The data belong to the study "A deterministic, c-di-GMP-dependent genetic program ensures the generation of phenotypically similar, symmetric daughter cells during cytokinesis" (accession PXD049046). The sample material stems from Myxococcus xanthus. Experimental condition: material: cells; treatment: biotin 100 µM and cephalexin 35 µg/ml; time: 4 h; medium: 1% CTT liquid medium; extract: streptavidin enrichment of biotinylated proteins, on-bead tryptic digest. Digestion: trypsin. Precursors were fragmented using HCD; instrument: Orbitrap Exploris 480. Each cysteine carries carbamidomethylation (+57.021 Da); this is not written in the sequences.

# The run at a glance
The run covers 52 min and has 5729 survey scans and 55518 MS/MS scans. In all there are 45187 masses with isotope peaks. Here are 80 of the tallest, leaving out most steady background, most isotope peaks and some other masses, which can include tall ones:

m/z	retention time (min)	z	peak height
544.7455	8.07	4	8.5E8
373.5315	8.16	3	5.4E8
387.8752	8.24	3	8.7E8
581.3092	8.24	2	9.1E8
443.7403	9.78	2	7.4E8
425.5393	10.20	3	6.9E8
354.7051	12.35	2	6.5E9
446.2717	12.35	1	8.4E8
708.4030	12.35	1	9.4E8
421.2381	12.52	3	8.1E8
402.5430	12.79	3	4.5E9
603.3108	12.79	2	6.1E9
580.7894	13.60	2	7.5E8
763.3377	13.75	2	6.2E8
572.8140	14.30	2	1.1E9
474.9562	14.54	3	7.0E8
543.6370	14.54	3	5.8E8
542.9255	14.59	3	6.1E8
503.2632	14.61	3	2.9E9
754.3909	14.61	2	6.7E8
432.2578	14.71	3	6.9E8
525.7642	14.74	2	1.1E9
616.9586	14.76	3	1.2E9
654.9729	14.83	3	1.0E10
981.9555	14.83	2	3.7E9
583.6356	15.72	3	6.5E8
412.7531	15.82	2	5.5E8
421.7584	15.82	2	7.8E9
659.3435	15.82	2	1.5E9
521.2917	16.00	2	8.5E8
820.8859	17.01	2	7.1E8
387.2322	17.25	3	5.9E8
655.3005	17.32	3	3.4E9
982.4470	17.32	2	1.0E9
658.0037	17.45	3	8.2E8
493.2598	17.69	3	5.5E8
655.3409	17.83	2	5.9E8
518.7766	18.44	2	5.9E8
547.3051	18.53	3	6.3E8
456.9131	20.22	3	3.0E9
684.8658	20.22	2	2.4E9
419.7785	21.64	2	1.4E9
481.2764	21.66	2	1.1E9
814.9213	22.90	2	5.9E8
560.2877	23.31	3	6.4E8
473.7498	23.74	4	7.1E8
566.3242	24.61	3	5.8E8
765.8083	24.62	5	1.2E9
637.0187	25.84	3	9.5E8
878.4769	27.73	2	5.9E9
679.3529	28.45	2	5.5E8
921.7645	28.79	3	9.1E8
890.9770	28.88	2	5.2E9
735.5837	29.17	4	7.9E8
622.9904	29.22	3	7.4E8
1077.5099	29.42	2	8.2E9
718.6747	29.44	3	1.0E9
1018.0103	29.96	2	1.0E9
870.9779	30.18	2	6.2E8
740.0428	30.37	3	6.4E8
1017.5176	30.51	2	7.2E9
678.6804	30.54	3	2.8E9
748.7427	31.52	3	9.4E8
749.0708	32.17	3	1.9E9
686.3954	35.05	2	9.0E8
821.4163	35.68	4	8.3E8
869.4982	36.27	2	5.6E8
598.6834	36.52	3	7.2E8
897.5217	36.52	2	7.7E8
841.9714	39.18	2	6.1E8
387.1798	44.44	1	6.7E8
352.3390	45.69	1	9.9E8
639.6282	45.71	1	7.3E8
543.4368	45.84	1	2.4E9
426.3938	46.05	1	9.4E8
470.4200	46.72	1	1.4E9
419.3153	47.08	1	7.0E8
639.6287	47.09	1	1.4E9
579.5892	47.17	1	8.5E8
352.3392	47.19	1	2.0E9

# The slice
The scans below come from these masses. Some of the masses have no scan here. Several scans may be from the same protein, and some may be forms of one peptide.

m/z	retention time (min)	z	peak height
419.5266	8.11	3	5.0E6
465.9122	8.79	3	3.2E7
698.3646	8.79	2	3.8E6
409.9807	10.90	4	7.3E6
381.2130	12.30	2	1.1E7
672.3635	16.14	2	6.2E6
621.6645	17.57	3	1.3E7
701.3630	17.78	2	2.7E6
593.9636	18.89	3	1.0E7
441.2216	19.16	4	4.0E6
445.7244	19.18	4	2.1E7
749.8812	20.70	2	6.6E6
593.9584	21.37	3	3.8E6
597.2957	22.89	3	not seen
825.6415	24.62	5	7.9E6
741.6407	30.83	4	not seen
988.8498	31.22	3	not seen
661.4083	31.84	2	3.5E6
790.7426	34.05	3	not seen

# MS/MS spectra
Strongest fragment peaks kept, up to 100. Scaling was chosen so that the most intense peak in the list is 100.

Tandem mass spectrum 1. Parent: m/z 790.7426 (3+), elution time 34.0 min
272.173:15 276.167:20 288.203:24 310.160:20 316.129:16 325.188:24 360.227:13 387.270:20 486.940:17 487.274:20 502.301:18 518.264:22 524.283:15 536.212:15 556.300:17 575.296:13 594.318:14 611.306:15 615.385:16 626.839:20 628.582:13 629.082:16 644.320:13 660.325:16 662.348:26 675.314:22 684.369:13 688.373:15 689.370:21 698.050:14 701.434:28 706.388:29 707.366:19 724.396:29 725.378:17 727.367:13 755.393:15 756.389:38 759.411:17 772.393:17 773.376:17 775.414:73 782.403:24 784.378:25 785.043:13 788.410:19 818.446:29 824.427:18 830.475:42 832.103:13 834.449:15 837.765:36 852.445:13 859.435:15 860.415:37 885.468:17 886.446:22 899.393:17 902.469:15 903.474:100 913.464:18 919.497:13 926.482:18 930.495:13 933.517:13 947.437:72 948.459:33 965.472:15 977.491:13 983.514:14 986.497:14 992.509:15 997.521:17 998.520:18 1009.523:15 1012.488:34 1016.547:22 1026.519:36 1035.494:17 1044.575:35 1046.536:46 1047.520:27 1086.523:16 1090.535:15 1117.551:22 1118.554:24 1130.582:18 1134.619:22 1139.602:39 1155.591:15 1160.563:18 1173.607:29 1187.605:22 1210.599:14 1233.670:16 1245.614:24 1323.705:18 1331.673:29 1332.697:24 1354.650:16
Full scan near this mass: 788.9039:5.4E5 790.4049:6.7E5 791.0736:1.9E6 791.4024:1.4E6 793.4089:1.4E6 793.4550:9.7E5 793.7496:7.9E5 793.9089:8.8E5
Putative peptide: YGVPTPK(bio)GILAVSANDAEAAAK isolated at M+1, uncertain
Assignments:
y4+	360.23
b5+	518.26
b10++	626.84
b11++	662.35
b14-NH3++	782.40
y9+	860.42
y17++	926.48
y10+	947.44
a8+	998.52
y19-H2O++	1016.55
b8+	1026.52
y12+	1117.55
y12+ isotope	1118.55
b9+	1139.60
b11+	1323.71

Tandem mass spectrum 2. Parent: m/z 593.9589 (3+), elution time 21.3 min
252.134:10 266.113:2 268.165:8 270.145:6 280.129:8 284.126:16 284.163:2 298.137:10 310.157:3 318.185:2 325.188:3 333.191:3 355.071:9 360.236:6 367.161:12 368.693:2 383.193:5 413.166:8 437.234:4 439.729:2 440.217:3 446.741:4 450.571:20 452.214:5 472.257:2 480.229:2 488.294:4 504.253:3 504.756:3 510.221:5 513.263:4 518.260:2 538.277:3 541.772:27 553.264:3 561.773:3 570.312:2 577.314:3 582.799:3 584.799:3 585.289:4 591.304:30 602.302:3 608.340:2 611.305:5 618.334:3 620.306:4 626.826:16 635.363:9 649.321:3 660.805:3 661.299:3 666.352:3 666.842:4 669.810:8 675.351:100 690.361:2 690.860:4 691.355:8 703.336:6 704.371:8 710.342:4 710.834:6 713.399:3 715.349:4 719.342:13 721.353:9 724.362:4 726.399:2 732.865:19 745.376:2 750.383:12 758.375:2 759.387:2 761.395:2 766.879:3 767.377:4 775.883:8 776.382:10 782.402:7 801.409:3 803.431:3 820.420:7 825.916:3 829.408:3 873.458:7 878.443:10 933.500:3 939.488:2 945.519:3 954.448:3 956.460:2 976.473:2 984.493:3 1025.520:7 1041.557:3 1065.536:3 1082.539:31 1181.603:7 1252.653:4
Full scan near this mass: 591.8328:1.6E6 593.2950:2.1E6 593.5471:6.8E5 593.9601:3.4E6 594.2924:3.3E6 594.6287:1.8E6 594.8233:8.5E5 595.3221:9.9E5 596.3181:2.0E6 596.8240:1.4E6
Putative peptide: ESVDPAVGFQDFQGRK, secure
Assignments:
int PAV	268.17
int DPA	284.13
b3-H2O+	298.14
y5++	318.19
int PAVG	325.19
y3+	360.24
int VDPA	383.19
b4-H2O+	413.17
y7++	439.73
int PAVGF	472.26
y4+	488.29
y8-H2O++	504.25
y8-H2O++ isotope	504.76
b5-H2O+	510.22
y8++	513.26
y9++	541.77
y10-NH3++	582.80
y10++	591.30
y5-NH3+	618.33
y11++	626.83
y5+	635.36
y12-H2O++	666.35
y12-NH3++	666.84
y12++	675.35
y13++	732.87
y6+	750.38
y14++	782.40
y15++	825.92
y7+	878.44
y8+	1025.52
y9+	1082.54
y10+	1181.60
y11+	1252.65

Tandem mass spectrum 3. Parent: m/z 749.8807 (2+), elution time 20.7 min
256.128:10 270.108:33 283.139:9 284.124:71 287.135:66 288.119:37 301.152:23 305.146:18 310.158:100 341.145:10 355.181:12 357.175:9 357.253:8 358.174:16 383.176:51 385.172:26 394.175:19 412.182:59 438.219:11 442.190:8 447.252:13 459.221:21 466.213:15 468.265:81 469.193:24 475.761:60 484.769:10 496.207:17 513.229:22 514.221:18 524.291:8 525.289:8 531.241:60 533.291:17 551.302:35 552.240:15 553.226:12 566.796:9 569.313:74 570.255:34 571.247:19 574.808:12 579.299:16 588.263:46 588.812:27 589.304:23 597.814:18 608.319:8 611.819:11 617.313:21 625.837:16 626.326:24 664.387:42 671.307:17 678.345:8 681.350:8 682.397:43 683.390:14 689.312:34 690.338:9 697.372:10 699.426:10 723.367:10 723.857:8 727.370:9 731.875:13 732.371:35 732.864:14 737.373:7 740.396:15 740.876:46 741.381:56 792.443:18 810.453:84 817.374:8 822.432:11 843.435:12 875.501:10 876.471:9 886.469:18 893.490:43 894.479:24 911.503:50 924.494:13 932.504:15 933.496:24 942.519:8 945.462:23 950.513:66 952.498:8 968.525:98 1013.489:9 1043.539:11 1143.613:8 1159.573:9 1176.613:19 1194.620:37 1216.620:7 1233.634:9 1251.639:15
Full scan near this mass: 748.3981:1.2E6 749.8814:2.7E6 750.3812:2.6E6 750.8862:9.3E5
Putative peptide: LK(bio)TIQTGPEGQT, probable
Assignments:
int TGP	256.13
int GPE	284.12
y3-H2O+	287.14
y3-NH3+	288.12
y3+	305.15
int GPEG	341.15
int TGPE	385.17
int PEGQ	412.18
b6-H2O++	447.25
b2+	468.27
b7-H2O++	475.76
b7++	484.77
y5-H2O+	513.23
b8-H2O++	524.29
y5+	531.24
b8++	533.29
b3-H2O+	551.30
b3+	569.31
y6-H2O+	570.26
y6+	588.26
b9-H2O++	588.81
b9-NH3++	589.30
b9++	597.81
b10-H2O++	617.31
b10++	626.33
b4-H2O+	664.39
y7-H2O+	671.31
b11-H2O++	681.35
b4+	682.40
y7+	689.31
int K(bio)TIQ	697.37
prec-H2O++	740.88
prec-H2O++ isotope	741.38
b5-H2O+	792.44
b5+	810.45
y8+	817.37
b6-H2O+	893.49
b6-NH3+	894.48
b6+	911.50
b7-H2O+	950.51
b7+	968.53
y10-H2O+	1013.49
b9-H2O+	1176.61
b9+	1194.62
b10-H2O+	1233.63
b10+	1251.64

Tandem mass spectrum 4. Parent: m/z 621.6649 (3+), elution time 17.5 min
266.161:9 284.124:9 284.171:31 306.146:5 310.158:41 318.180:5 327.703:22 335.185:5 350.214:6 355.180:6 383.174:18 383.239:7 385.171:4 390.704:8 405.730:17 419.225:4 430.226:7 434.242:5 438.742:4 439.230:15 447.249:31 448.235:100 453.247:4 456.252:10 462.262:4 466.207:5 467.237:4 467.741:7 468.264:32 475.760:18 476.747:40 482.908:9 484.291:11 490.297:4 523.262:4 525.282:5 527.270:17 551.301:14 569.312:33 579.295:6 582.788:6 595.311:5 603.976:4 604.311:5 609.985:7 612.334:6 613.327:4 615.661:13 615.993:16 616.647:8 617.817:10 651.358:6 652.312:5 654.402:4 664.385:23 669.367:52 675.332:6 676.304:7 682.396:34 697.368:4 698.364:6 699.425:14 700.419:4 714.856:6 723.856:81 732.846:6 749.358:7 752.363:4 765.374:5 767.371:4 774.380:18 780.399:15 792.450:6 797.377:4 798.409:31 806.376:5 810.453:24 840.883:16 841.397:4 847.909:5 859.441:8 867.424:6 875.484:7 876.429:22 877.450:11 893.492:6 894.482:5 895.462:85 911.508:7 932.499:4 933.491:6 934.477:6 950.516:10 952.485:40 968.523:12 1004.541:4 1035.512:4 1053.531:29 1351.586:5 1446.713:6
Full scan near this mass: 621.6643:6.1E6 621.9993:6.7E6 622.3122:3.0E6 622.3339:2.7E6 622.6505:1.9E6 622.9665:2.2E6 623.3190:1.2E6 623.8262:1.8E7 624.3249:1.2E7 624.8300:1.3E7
Putative peptide: LK(bio)TIQTGPEGQTVHK, outside chance
Assignments:
y2-H2O+	266.16
int GPE	284.12
y2+	284.17
y6++	335.19
y3+	383.24
int TGPE	385.17
y7-H2O++	390.70
b5++	405.73
y8-H2O++	439.23
b6-H2O++	447.25
y8++	448.24
b6++	456.25
y9-H2O++	467.74
b2+	468.26
b7-H2O++	475.76
y9++	476.75
y4+	484.29
y10++	527.27
b3-H2O+	551.30
b3+	569.31
y11-NH3++	582.79
prec-H2O+++	615.66
prec-NH3+++	615.99
y6-H2O+	651.36
a4+	654.40
b4-H2O+	664.39
y6+	669.37
b4+	682.40
int K(bio)TIQ	697.37
y13++	698.36
y7-H2O+	780.40
b5-H2O+	792.45
y7+	798.41
b5+	810.45
y8-H2O+	877.45
b6-H2O+	893.49
b6-NH3+	894.48
y8+	895.46
b6+	911.51
y9-H2O+	934.48
b7-H2O+	950.52
y9+	952.49
b7+	968.52
y10-H2O+	1035.51
y10+	1053.53

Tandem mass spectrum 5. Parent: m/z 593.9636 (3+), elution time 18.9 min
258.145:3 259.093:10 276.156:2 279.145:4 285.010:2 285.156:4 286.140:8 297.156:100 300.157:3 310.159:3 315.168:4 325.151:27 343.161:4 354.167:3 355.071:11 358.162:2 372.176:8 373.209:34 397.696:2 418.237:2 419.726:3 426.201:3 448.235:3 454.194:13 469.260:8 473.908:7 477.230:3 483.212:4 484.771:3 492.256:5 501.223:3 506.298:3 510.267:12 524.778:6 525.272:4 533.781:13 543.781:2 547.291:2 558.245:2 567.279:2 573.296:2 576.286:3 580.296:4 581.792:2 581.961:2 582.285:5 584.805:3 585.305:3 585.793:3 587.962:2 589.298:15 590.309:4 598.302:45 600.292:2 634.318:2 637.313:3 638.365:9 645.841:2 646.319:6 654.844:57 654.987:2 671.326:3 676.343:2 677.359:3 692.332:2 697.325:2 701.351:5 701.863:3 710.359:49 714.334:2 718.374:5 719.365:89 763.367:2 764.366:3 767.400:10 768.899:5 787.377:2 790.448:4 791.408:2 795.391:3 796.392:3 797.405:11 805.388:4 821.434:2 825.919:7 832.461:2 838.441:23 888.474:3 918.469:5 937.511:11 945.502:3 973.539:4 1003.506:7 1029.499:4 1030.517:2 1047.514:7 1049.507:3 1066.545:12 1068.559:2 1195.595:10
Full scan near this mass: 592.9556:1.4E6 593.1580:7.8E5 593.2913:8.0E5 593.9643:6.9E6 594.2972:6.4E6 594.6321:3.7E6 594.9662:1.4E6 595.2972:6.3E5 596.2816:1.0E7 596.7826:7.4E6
Putative peptide: EGGVEIEEVAEKHPEK, secure
Assignments:
y2-H2O+	258.15
int EE	259.09
y2+	276.16
int GVE	286.14
a4+	315.17
b4-H2O+	325.15
b4+	343.16
int EIE-H2O	354.17
int EEV	358.16
int EIE	372.18
y3+	373.21
y7++	419.73
b5-H2O+	454.19
y8++	469.26
y4-H2O+	492.26
int EIEE	501.22
y4+	510.27
y9-H2O++	524.78
y9-NH3++	525.27
y9++	533.78
b6-H2O+	567.28
prec-H2O+++	587.96
y10-H2O++	589.30
y10++	598.30
y5+	638.37
y11-H2O++	645.84
y11++	654.84
y12-H2O++	710.36
b7+	714.33
y12++	719.37
y6+	767.40
y13++	768.90
y14++	797.41
y15++	825.92
y7+	838.44
y8+	937.51
y9+	1066.55
y10+	1195.60
Likely interfering peptide: ALDGLQLSGGEK [z=2] - b3+ 300.16, y5+ 477.23, y7+ 718.37, y9+ 888.47, y10+ 1003.51

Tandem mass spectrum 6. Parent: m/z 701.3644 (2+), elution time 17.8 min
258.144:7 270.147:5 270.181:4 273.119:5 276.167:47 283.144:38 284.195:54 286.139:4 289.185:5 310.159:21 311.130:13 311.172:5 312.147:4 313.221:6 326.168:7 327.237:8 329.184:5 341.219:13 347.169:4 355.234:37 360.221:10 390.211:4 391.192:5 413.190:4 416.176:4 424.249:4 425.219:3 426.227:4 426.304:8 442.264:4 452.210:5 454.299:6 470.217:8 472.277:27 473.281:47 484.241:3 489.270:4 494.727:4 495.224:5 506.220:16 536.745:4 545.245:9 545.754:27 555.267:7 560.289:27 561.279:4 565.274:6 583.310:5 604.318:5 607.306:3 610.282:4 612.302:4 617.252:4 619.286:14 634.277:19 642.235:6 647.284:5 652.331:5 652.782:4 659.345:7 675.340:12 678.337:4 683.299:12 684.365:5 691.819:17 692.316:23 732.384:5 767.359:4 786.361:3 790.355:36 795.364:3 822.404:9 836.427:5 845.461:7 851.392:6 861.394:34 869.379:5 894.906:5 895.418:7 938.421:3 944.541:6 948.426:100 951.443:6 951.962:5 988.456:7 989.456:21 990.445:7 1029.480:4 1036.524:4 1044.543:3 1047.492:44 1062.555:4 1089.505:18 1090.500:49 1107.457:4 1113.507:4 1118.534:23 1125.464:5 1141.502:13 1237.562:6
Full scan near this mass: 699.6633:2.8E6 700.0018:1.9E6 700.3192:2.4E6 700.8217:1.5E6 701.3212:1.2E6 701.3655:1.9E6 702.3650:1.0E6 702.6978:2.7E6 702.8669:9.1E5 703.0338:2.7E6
Putative peptide: GILAVSAN(deam)DAEAAAK, secure
Assignments:
int AVS	258.14
b3+	284.20
y3+	289.19
a4+	327.24
int AVSA	329.18
b4+	355.23
y4+	360.22
a5+	426.30
b5+	454.30
y5+	489.27
y13-H2O++	607.31
y7+	675.34
y8+	790.36
y9+	861.39
y10+	948.43
y11-H2O+	1029.48
y11+	1047.49
y12+	1118.53

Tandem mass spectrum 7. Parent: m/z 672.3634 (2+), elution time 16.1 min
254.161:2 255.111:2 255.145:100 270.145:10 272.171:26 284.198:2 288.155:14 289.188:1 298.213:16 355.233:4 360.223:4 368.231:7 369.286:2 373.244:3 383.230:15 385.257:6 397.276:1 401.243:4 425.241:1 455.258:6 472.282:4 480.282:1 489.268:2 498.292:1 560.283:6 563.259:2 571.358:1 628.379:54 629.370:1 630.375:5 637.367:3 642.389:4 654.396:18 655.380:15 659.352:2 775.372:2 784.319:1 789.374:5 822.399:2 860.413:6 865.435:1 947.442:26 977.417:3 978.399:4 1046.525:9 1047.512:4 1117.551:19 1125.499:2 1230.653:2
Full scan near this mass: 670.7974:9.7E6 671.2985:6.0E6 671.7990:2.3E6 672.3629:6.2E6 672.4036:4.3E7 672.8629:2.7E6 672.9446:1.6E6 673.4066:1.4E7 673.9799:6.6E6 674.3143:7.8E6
Compared with scan 6, the neutral mass is about 58.00 Da lighter. The peaks in common include that scan's y3+, y4+ and y5+.
Putative peptide: ILAVSANDAEAAAK, secure
Assignments:
int LAV	284.20
y3+	289.19
b3+	298.21
y4+	360.22
y5+	489.27
y8+	789.37
y9+	860.41
y10+	947.44
y12+	1117.55

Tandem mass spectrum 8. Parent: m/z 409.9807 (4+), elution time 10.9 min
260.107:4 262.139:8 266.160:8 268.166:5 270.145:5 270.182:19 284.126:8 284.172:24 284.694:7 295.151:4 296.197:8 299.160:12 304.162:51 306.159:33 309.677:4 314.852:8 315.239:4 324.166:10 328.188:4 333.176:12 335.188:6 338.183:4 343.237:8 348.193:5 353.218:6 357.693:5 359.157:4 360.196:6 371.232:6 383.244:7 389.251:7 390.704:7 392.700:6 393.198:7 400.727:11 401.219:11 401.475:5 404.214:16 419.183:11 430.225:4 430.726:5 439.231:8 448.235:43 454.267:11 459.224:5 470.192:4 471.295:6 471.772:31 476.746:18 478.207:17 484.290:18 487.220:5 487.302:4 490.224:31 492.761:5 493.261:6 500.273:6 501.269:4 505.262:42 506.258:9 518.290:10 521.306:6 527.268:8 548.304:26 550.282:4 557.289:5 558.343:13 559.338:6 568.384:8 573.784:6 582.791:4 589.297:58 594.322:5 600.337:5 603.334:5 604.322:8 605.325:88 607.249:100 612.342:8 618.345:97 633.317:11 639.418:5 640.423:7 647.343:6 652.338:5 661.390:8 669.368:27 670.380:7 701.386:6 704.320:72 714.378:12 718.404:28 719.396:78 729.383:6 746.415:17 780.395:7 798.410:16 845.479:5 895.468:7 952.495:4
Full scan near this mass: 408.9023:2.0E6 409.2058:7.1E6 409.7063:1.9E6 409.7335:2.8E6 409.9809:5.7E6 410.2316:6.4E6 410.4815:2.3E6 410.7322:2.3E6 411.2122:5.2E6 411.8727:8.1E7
Putative peptide: LKTIQTGPEGQTVHK, secure
Assignments:
y2-H2O+	266.16
y2+	284.17
y8+++	299.16
a3+	315.24
y6++	335.19
b3+	343.24
y3+	383.24
y7-H2O++	390.70
y8-H2O++	439.23
y8++	448.24
y9++	476.75
y4+	484.29
y10++	527.27
y11-NH3++	582.79
y5+	612.34
y6-NH3+	652.34
y6+	669.37
y7-H2O+	780.40
y7+	798.41
y8+	895.47
y9+	952.50
Likely interfering peptide: VTLTAADK [z=2] - y2+ 262.14, y3+ 333.18, y4+ 404.21, y5+ 505.26, y6+ 618.35, y7+ 719.40

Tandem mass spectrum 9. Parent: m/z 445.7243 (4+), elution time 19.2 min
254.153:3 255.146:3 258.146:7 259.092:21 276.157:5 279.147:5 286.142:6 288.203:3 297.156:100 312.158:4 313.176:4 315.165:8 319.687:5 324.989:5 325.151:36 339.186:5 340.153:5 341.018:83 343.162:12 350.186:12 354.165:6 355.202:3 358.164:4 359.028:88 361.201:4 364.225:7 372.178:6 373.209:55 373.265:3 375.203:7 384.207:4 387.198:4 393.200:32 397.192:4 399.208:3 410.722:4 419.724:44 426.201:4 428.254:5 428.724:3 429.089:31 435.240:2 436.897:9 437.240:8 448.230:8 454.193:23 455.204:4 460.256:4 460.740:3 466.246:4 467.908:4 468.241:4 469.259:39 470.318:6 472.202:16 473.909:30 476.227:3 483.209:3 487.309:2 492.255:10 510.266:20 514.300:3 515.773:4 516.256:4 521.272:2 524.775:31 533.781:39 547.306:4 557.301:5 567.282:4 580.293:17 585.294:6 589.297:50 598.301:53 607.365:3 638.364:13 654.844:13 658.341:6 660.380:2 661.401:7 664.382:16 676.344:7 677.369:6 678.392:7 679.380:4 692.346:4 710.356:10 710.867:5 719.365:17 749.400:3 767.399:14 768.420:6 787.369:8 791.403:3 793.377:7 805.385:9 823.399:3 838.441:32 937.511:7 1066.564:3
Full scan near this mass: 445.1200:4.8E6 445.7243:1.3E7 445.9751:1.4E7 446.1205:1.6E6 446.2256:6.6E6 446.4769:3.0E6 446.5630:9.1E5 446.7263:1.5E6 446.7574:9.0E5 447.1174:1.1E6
The same neutral mass as scan 5, at another charge and at about the same time. Recurring here: scan 5's y7++, y8+, y8++, y9+, y9++, y10++, y11++ and y12++.
Putative peptide: EGGVEIEEVAEKHPEK, secure
Assignments:
y2-H2O+	258.15
int EE	259.09
y2+	276.16
int GVE	286.14
y8+++	313.18
a4+	315.17
y5++	319.69
b4-H2O+	325.15
int EEV-H2O	340.15
b4+	343.16
int EIE-H2O	354.17
y3-H2O+	355.20
int EEV	358.16
int EIE	372.18
y3+	373.21
y6-H2O++	375.20
y6++	384.21
y10+++	399.21
y7-H2O++	410.72
y7++	419.72
int VAEK	428.25
y11+++	436.90
b5-H2O+	454.19
y8-H2O++	460.26
y8-NH3++	460.74
y8++	469.26
b5+	472.20
y4-H2O+	492.26
y4+	510.27
y9-H2O++	524.78
y9++	533.78
b6-H2O+	567.28
b6+	585.29
y10-H2O++	589.30
y10++	598.30
y5+	638.36
y11++	654.84
y12-H2O++	710.36
y12++	719.37
y6-H2O+	749.40
y6+	767.40
y7+	838.44
y8+	937.51
y9+	1066.56

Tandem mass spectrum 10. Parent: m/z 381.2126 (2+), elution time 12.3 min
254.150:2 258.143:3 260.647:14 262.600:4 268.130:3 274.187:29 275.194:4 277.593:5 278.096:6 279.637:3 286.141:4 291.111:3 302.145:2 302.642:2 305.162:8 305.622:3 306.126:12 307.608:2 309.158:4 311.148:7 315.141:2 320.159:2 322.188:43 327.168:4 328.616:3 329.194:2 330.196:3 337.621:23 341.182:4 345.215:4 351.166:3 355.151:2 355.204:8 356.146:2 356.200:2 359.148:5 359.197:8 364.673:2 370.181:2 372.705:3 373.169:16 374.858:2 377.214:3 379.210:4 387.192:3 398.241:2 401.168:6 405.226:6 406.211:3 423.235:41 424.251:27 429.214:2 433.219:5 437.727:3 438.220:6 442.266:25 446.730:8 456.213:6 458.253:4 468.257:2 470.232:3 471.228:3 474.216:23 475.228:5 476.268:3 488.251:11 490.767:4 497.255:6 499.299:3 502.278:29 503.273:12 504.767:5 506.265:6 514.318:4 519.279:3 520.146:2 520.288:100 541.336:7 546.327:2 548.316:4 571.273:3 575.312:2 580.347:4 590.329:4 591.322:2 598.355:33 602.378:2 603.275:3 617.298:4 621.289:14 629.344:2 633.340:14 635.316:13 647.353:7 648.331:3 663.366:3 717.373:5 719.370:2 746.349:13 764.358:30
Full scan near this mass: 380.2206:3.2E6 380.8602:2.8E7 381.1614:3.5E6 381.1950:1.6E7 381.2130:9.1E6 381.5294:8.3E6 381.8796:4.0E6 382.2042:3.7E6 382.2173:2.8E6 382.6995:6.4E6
Putative peptide: YGVPTPK, probable
Assignments:
b3-H2O+	302.15
b3+	320.16
y3+	345.22
prec-NH3++	372.71
y4-H2O+	424.25
y4+	442.27
y5+	541.34
y6-H2O+	580.35
y6+	598.36
Likely interfering peptide: FTKEDPTFR [z=3] - y2+ 322.19, y3+ 423.24, b4+ 506.27, y4+ 520.29, b5+ 621.29, y5+ 635.32, y6+ 764.36

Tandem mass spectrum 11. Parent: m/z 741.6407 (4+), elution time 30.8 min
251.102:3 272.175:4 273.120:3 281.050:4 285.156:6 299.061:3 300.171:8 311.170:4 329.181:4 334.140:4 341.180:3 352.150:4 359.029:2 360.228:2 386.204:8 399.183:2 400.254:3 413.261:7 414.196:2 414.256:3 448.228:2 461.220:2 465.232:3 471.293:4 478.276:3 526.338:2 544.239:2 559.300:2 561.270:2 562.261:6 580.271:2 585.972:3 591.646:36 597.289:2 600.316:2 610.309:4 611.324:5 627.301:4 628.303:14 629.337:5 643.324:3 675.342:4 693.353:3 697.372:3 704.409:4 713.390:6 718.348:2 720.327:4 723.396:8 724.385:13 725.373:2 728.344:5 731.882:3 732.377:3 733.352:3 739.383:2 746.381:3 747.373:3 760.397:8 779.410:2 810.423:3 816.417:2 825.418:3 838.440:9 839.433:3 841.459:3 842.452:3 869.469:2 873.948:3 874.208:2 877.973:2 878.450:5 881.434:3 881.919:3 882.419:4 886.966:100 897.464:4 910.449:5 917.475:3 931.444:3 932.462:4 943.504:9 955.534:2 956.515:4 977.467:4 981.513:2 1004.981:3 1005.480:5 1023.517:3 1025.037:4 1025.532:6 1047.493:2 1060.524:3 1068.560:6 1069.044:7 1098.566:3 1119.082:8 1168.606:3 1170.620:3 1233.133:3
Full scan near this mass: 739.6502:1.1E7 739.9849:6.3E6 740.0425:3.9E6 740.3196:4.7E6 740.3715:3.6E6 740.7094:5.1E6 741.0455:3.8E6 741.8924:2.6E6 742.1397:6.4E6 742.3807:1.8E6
Putative peptide: LTNGIEVTSYIPGVGHNLQEHSVVMIR, secure
Assignments:
int SY	251.10
int TNG	273.12
int NGI	285.16
b3-H2O+	311.17
b3+	329.18
int TSY-H2O	334.14
int TSY	352.15
b4+	386.20
int NGIE	414.20
int PGVGH	448.23
int TSYI	465.23
y15+++	559.30
y16+++	591.65
b6-H2O+	610.31
y17+++	629.34
y6+	704.41
y12++	731.88
y12++ isotope	732.38
y20+++	746.38
y13++	760.40
y21+++	779.41
b8-H2O+	810.42
y15++	838.44
y7+	841.46
y16-H2O++	877.97
y16-NH3++	878.45
y16++	886.97
b9-H2O+	897.46
y17++	943.50
y18++	1025.04
y18++ isotope	1025.53
b10-H2O+	1060.52
y19++	1068.56
y9+	1098.57
y20++	1119.08
y21++	1168.61
y22++	1233.13

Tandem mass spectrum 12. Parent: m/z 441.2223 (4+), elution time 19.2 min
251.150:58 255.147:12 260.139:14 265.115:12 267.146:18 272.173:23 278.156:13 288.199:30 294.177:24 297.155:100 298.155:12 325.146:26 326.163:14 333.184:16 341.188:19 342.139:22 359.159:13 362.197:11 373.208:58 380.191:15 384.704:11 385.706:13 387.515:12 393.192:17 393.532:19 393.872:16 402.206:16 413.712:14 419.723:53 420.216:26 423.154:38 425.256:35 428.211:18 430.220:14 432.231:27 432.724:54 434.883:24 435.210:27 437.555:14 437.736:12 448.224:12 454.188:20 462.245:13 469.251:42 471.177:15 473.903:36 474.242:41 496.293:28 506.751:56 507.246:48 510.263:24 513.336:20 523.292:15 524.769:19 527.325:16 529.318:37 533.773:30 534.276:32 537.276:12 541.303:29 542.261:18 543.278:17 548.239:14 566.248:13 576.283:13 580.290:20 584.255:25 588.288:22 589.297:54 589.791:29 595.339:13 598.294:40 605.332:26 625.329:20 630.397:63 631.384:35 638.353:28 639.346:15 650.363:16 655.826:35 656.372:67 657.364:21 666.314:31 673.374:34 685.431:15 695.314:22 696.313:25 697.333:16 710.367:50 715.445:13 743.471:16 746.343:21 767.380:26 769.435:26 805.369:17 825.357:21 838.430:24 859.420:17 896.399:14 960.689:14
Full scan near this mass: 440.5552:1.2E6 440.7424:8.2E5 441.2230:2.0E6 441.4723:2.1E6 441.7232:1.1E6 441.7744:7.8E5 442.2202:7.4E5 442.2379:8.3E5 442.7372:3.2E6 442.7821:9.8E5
Putative peptide: EGGVE(-h2o)IEEVAEKHPEK, outside chance; or EGGVEIEE(-h2o)VAEKHPEK, outside chance; or EGGVEIE(-h2o)EVAEKHPEK, outside chance; or E(-h2o)GGVEIEEVAEKHPEK, outside chance
Localization is not certain.
Assignments for the first candidate:
b4-H2O+	325.15
y3+	373.21
y7++	419.72
b5+	454.19
y8++	469.25
y12+++	473.90
y12+++ isotope	474.24
y4+	510.26
y9-H2O++	524.77
y9++	533.77
y9++ isotope	534.28
y10-H2O++	589.30
y10-NH3++	589.79
y10++	598.29
y5+	638.35
b7+	696.31
b8+	825.36
y7+	838.43

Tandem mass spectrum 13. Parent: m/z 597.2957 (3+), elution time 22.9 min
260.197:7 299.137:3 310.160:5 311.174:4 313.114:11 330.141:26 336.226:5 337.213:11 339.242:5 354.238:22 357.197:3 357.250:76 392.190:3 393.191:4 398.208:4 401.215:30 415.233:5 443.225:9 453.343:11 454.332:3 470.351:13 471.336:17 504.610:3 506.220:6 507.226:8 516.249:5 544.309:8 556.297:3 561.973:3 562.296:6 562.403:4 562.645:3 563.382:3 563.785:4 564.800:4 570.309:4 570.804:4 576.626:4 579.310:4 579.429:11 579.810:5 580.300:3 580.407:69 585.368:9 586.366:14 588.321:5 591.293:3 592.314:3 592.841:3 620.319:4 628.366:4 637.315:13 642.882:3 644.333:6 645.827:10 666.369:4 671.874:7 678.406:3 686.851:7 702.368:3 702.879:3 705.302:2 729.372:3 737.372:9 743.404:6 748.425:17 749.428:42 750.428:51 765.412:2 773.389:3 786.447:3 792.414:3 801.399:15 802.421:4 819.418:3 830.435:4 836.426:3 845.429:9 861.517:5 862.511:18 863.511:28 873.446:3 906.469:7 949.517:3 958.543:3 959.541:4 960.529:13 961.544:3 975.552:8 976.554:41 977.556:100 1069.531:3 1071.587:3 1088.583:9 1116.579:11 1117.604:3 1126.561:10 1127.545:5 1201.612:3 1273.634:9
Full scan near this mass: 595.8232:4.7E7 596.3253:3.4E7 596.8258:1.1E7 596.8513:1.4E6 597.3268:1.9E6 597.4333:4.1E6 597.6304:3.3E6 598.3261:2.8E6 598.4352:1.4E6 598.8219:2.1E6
Putative peptide: TSGATVFGYYVKDPER, probable
Assignments:
b4-H2O+	299.14
y3+	401.22
y4+	516.25
y9++	563.79
prec-H2O+++	591.29
y10++	637.32
y5+	644.33
y11++	686.85
y12++	737.37
y6+	743.40
y14++	801.40
y7+	906.47
y8+	1069.53
y9+	1126.56
y10+	1273.63
Likely interfering peptide: SQNLYDIPLK [z=2] - y2+ 260.20, b3+ 330.14, y3+ 357.25, b4+ 443.23, y6+ 748.43, y8+ 975.55

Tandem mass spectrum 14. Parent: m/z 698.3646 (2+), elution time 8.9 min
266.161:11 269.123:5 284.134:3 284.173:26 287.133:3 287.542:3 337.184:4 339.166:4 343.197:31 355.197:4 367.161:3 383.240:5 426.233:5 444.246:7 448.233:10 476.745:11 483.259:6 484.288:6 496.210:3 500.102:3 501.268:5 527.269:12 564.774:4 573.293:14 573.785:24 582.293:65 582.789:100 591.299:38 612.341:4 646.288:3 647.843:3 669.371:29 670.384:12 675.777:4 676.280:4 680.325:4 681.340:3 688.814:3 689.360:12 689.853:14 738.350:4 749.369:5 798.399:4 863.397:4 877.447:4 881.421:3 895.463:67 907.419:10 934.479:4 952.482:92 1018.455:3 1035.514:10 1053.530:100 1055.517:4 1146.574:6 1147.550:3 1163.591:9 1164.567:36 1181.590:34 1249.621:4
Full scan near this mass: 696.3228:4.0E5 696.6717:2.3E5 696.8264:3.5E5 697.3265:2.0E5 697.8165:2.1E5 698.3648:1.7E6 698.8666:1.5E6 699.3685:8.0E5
Against scan 8, the neutral mass is about 241.18 Da lighter. Shared peaks include that scan's y5+, y6+, y7+, y8+, y8++, y9+, y9++ and y10++.
Putative peptide: TIQTGPEGQTVHK, secure
Assignments:
y2-H2O+	266.16
int QTG-H2O	269.12
y2+	284.17
int QTG	287.13
b3+	343.20
y3+	383.24
b4-H2O+	426.23
b4+	444.25
y8++	448.23
y9++	476.75
b5-H2O+	483.26
y4+	484.29
b5+	501.27
y10++	527.27
y11-H2O++	582.29
y11-NH3++	582.79
y11++	591.30
y5+	612.34
y12++	647.84
y6+	669.37
prec-H2O++	689.36
prec-NH3++	689.85
y7+	798.40
y8-H2O+	877.45
y8+	895.46
y9-H2O+	934.48
y9+	952.48
y10-H2O+	1035.51
y10+	1053.53
y11-H2O+	1163.59
y11-NH3+	1164.57
y11+	1181.59
b12+	1249.62

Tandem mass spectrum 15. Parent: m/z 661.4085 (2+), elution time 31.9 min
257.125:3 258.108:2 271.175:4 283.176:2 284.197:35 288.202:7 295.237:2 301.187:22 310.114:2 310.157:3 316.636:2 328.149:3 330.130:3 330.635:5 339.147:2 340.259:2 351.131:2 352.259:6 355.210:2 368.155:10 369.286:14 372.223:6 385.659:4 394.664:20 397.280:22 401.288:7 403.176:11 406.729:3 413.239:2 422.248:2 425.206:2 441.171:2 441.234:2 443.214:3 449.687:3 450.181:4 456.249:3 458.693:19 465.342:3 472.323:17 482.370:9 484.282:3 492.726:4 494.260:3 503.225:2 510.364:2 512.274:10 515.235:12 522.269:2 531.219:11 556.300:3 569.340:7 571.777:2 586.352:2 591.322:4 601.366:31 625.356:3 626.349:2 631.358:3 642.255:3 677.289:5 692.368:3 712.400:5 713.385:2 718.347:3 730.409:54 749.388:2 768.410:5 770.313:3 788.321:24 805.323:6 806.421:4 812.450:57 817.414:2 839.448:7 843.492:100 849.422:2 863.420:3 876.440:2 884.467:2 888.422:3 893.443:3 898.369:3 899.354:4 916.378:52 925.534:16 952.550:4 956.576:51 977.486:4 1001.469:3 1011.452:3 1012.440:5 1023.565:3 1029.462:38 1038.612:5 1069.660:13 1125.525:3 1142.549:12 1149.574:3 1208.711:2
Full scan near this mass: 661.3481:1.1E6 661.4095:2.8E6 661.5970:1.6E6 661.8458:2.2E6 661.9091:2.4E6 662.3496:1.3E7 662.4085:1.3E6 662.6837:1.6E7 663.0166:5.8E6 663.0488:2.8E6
Putative peptide: LGLLLPETLAPGK, secure
Assignments:
y3-H2O+	283.18
b3+	284.20
y3+	301.19
a4+	369.29
y4+	372.22
b4+	397.28
y8++	406.73
a5+	482.37
b5+	510.36
y6+	586.35
y8+	812.45
y9+	925.53
y10+	1038.61
y12+	1208.71
Likely interfering peptide: THEYEQQLIIEEAILR [z=3] - y2+ 288.20, b3+ 368.16, y3+ 401.29, y4+ 472.32, b4+ 531.22, y5+ 601.37, y6+ 730.41, b6+ 788.32, y7+ 843.49, b7+ 916.38, y8+ 956.58, b8+ 1029.46, y9+ 1069.66, b9+ 1142.55

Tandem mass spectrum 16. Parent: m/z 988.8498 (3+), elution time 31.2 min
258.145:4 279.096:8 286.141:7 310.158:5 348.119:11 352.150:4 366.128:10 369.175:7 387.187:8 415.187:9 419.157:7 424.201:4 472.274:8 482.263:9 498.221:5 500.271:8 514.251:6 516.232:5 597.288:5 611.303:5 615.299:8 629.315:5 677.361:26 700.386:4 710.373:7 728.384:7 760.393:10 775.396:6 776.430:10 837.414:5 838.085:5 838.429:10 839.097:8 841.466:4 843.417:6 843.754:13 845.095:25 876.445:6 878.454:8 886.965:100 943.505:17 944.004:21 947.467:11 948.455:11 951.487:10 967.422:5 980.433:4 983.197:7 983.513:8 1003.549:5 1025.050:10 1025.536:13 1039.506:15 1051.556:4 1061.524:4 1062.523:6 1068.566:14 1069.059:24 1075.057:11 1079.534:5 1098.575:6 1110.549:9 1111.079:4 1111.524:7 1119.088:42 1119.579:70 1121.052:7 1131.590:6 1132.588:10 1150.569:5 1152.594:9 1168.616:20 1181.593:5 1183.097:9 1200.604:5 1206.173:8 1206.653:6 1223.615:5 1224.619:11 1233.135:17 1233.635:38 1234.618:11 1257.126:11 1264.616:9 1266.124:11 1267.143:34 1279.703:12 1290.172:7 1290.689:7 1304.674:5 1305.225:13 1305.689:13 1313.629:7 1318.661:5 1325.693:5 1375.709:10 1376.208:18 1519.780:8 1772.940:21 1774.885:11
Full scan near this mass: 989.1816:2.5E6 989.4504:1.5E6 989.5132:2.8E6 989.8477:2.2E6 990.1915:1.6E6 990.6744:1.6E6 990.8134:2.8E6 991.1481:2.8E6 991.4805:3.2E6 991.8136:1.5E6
Compared with scan 11, the neutral mass is about 0.99 Da heavier. The peaks in common include scan 11's y15++, y16++, y17++, y18++, y19++, y20++, y21++ and y22++.
Putative peptide: LTN(deam)GIEVTSYIPGVGHNLQEHSVVMIR, probable
Assignments:
int N(deam)GI	286.14
int TSY	352.15
b4-H2O+	369.18
b4+	387.19
a5+	472.27
b5-H2O+	482.26
b5+	500.27
b6-H2O+	611.30
b6+	629.32
a7+	700.39
b7-H2O+	710.37
b7+	728.38
y13++	760.39
y15++	838.43
y7+	841.47
y16-NH3++	878.45
y16++	886.97
y17++	943.51
y17++ isotope	944.00
y18++	1025.05
b10-H2O+	1061.52
b20++	1062.52
y19++	1068.57
y19++ isotope	1069.06
b10+	1079.53
y9+	1098.58
y20-NH3++	1110.55
y20++	1119.09
y21++	1168.62
y22-NH3++	1224.62
y22++	1233.14
y22++ isotope	1233.64
y11+	1325.69
y25++	1375.71
y25++ isotope	1376.21
y13+	1519.78
y16+	1772.94

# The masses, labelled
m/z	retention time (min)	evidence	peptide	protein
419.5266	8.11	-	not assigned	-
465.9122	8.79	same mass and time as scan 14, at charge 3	TIQTGPEGQTVHK	sucC
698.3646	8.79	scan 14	TIQTGPEGQTVHK	sucC
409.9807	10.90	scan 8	LKTIQTGPEGQTVHK	sucC
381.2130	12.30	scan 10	YGVPTPK	sucC
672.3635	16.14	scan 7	ILAVSANDAEAAAK	sucC
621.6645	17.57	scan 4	LK(bio)TIQTGPEGQTVHK (only a guess)	sucC, if the peptide is right
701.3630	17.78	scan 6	GILAVSAN(deam)DAEAAAK	sucC
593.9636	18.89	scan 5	EGGVEIEEVAEKHPEK	sucC
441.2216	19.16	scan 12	EGGVE(-h2o)IEEVAEKHPEK (site uncertain)	sucC
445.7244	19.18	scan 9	EGGVEIEEVAEKHPEK	sucC
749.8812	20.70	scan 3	LK(bio)TIQTGPEGQT	sucC
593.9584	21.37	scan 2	ESVDPAVGFQDFQGRK	sucC
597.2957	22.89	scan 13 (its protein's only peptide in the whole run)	TSGATVFGYYVKDPER	rfbA (rests on one peptide)
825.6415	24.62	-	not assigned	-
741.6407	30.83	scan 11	LTNGIEVTSYIPGVGHNLQEHSVVMIR	rpsL
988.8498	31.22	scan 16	LTN(deam)GIEVTSYIPGVGHNLQEHSVVMIR	rpsL
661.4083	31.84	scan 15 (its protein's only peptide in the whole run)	LGLLLPETLAPGK	Aminopeptidase (A0AAE6KQZ4) (rests on one peptide)
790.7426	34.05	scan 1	YGVPTPK(bio)GILAVSANDAEAAAK isolated at M+1 (only a guess)	sucC, if the peptide is right

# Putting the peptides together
- Scans 2, 3, 5, 6, 7, 8, 9, 10, 12 and 14: 8 peptides of Succinate--CoA ligase [ADP-forming] subunit beta (sucC, Q1D6I9). These scans cover residues 15-36, 81-95, 128-143 and 147-162 of its 386 residues. Scans 1 and 4 may belong here too.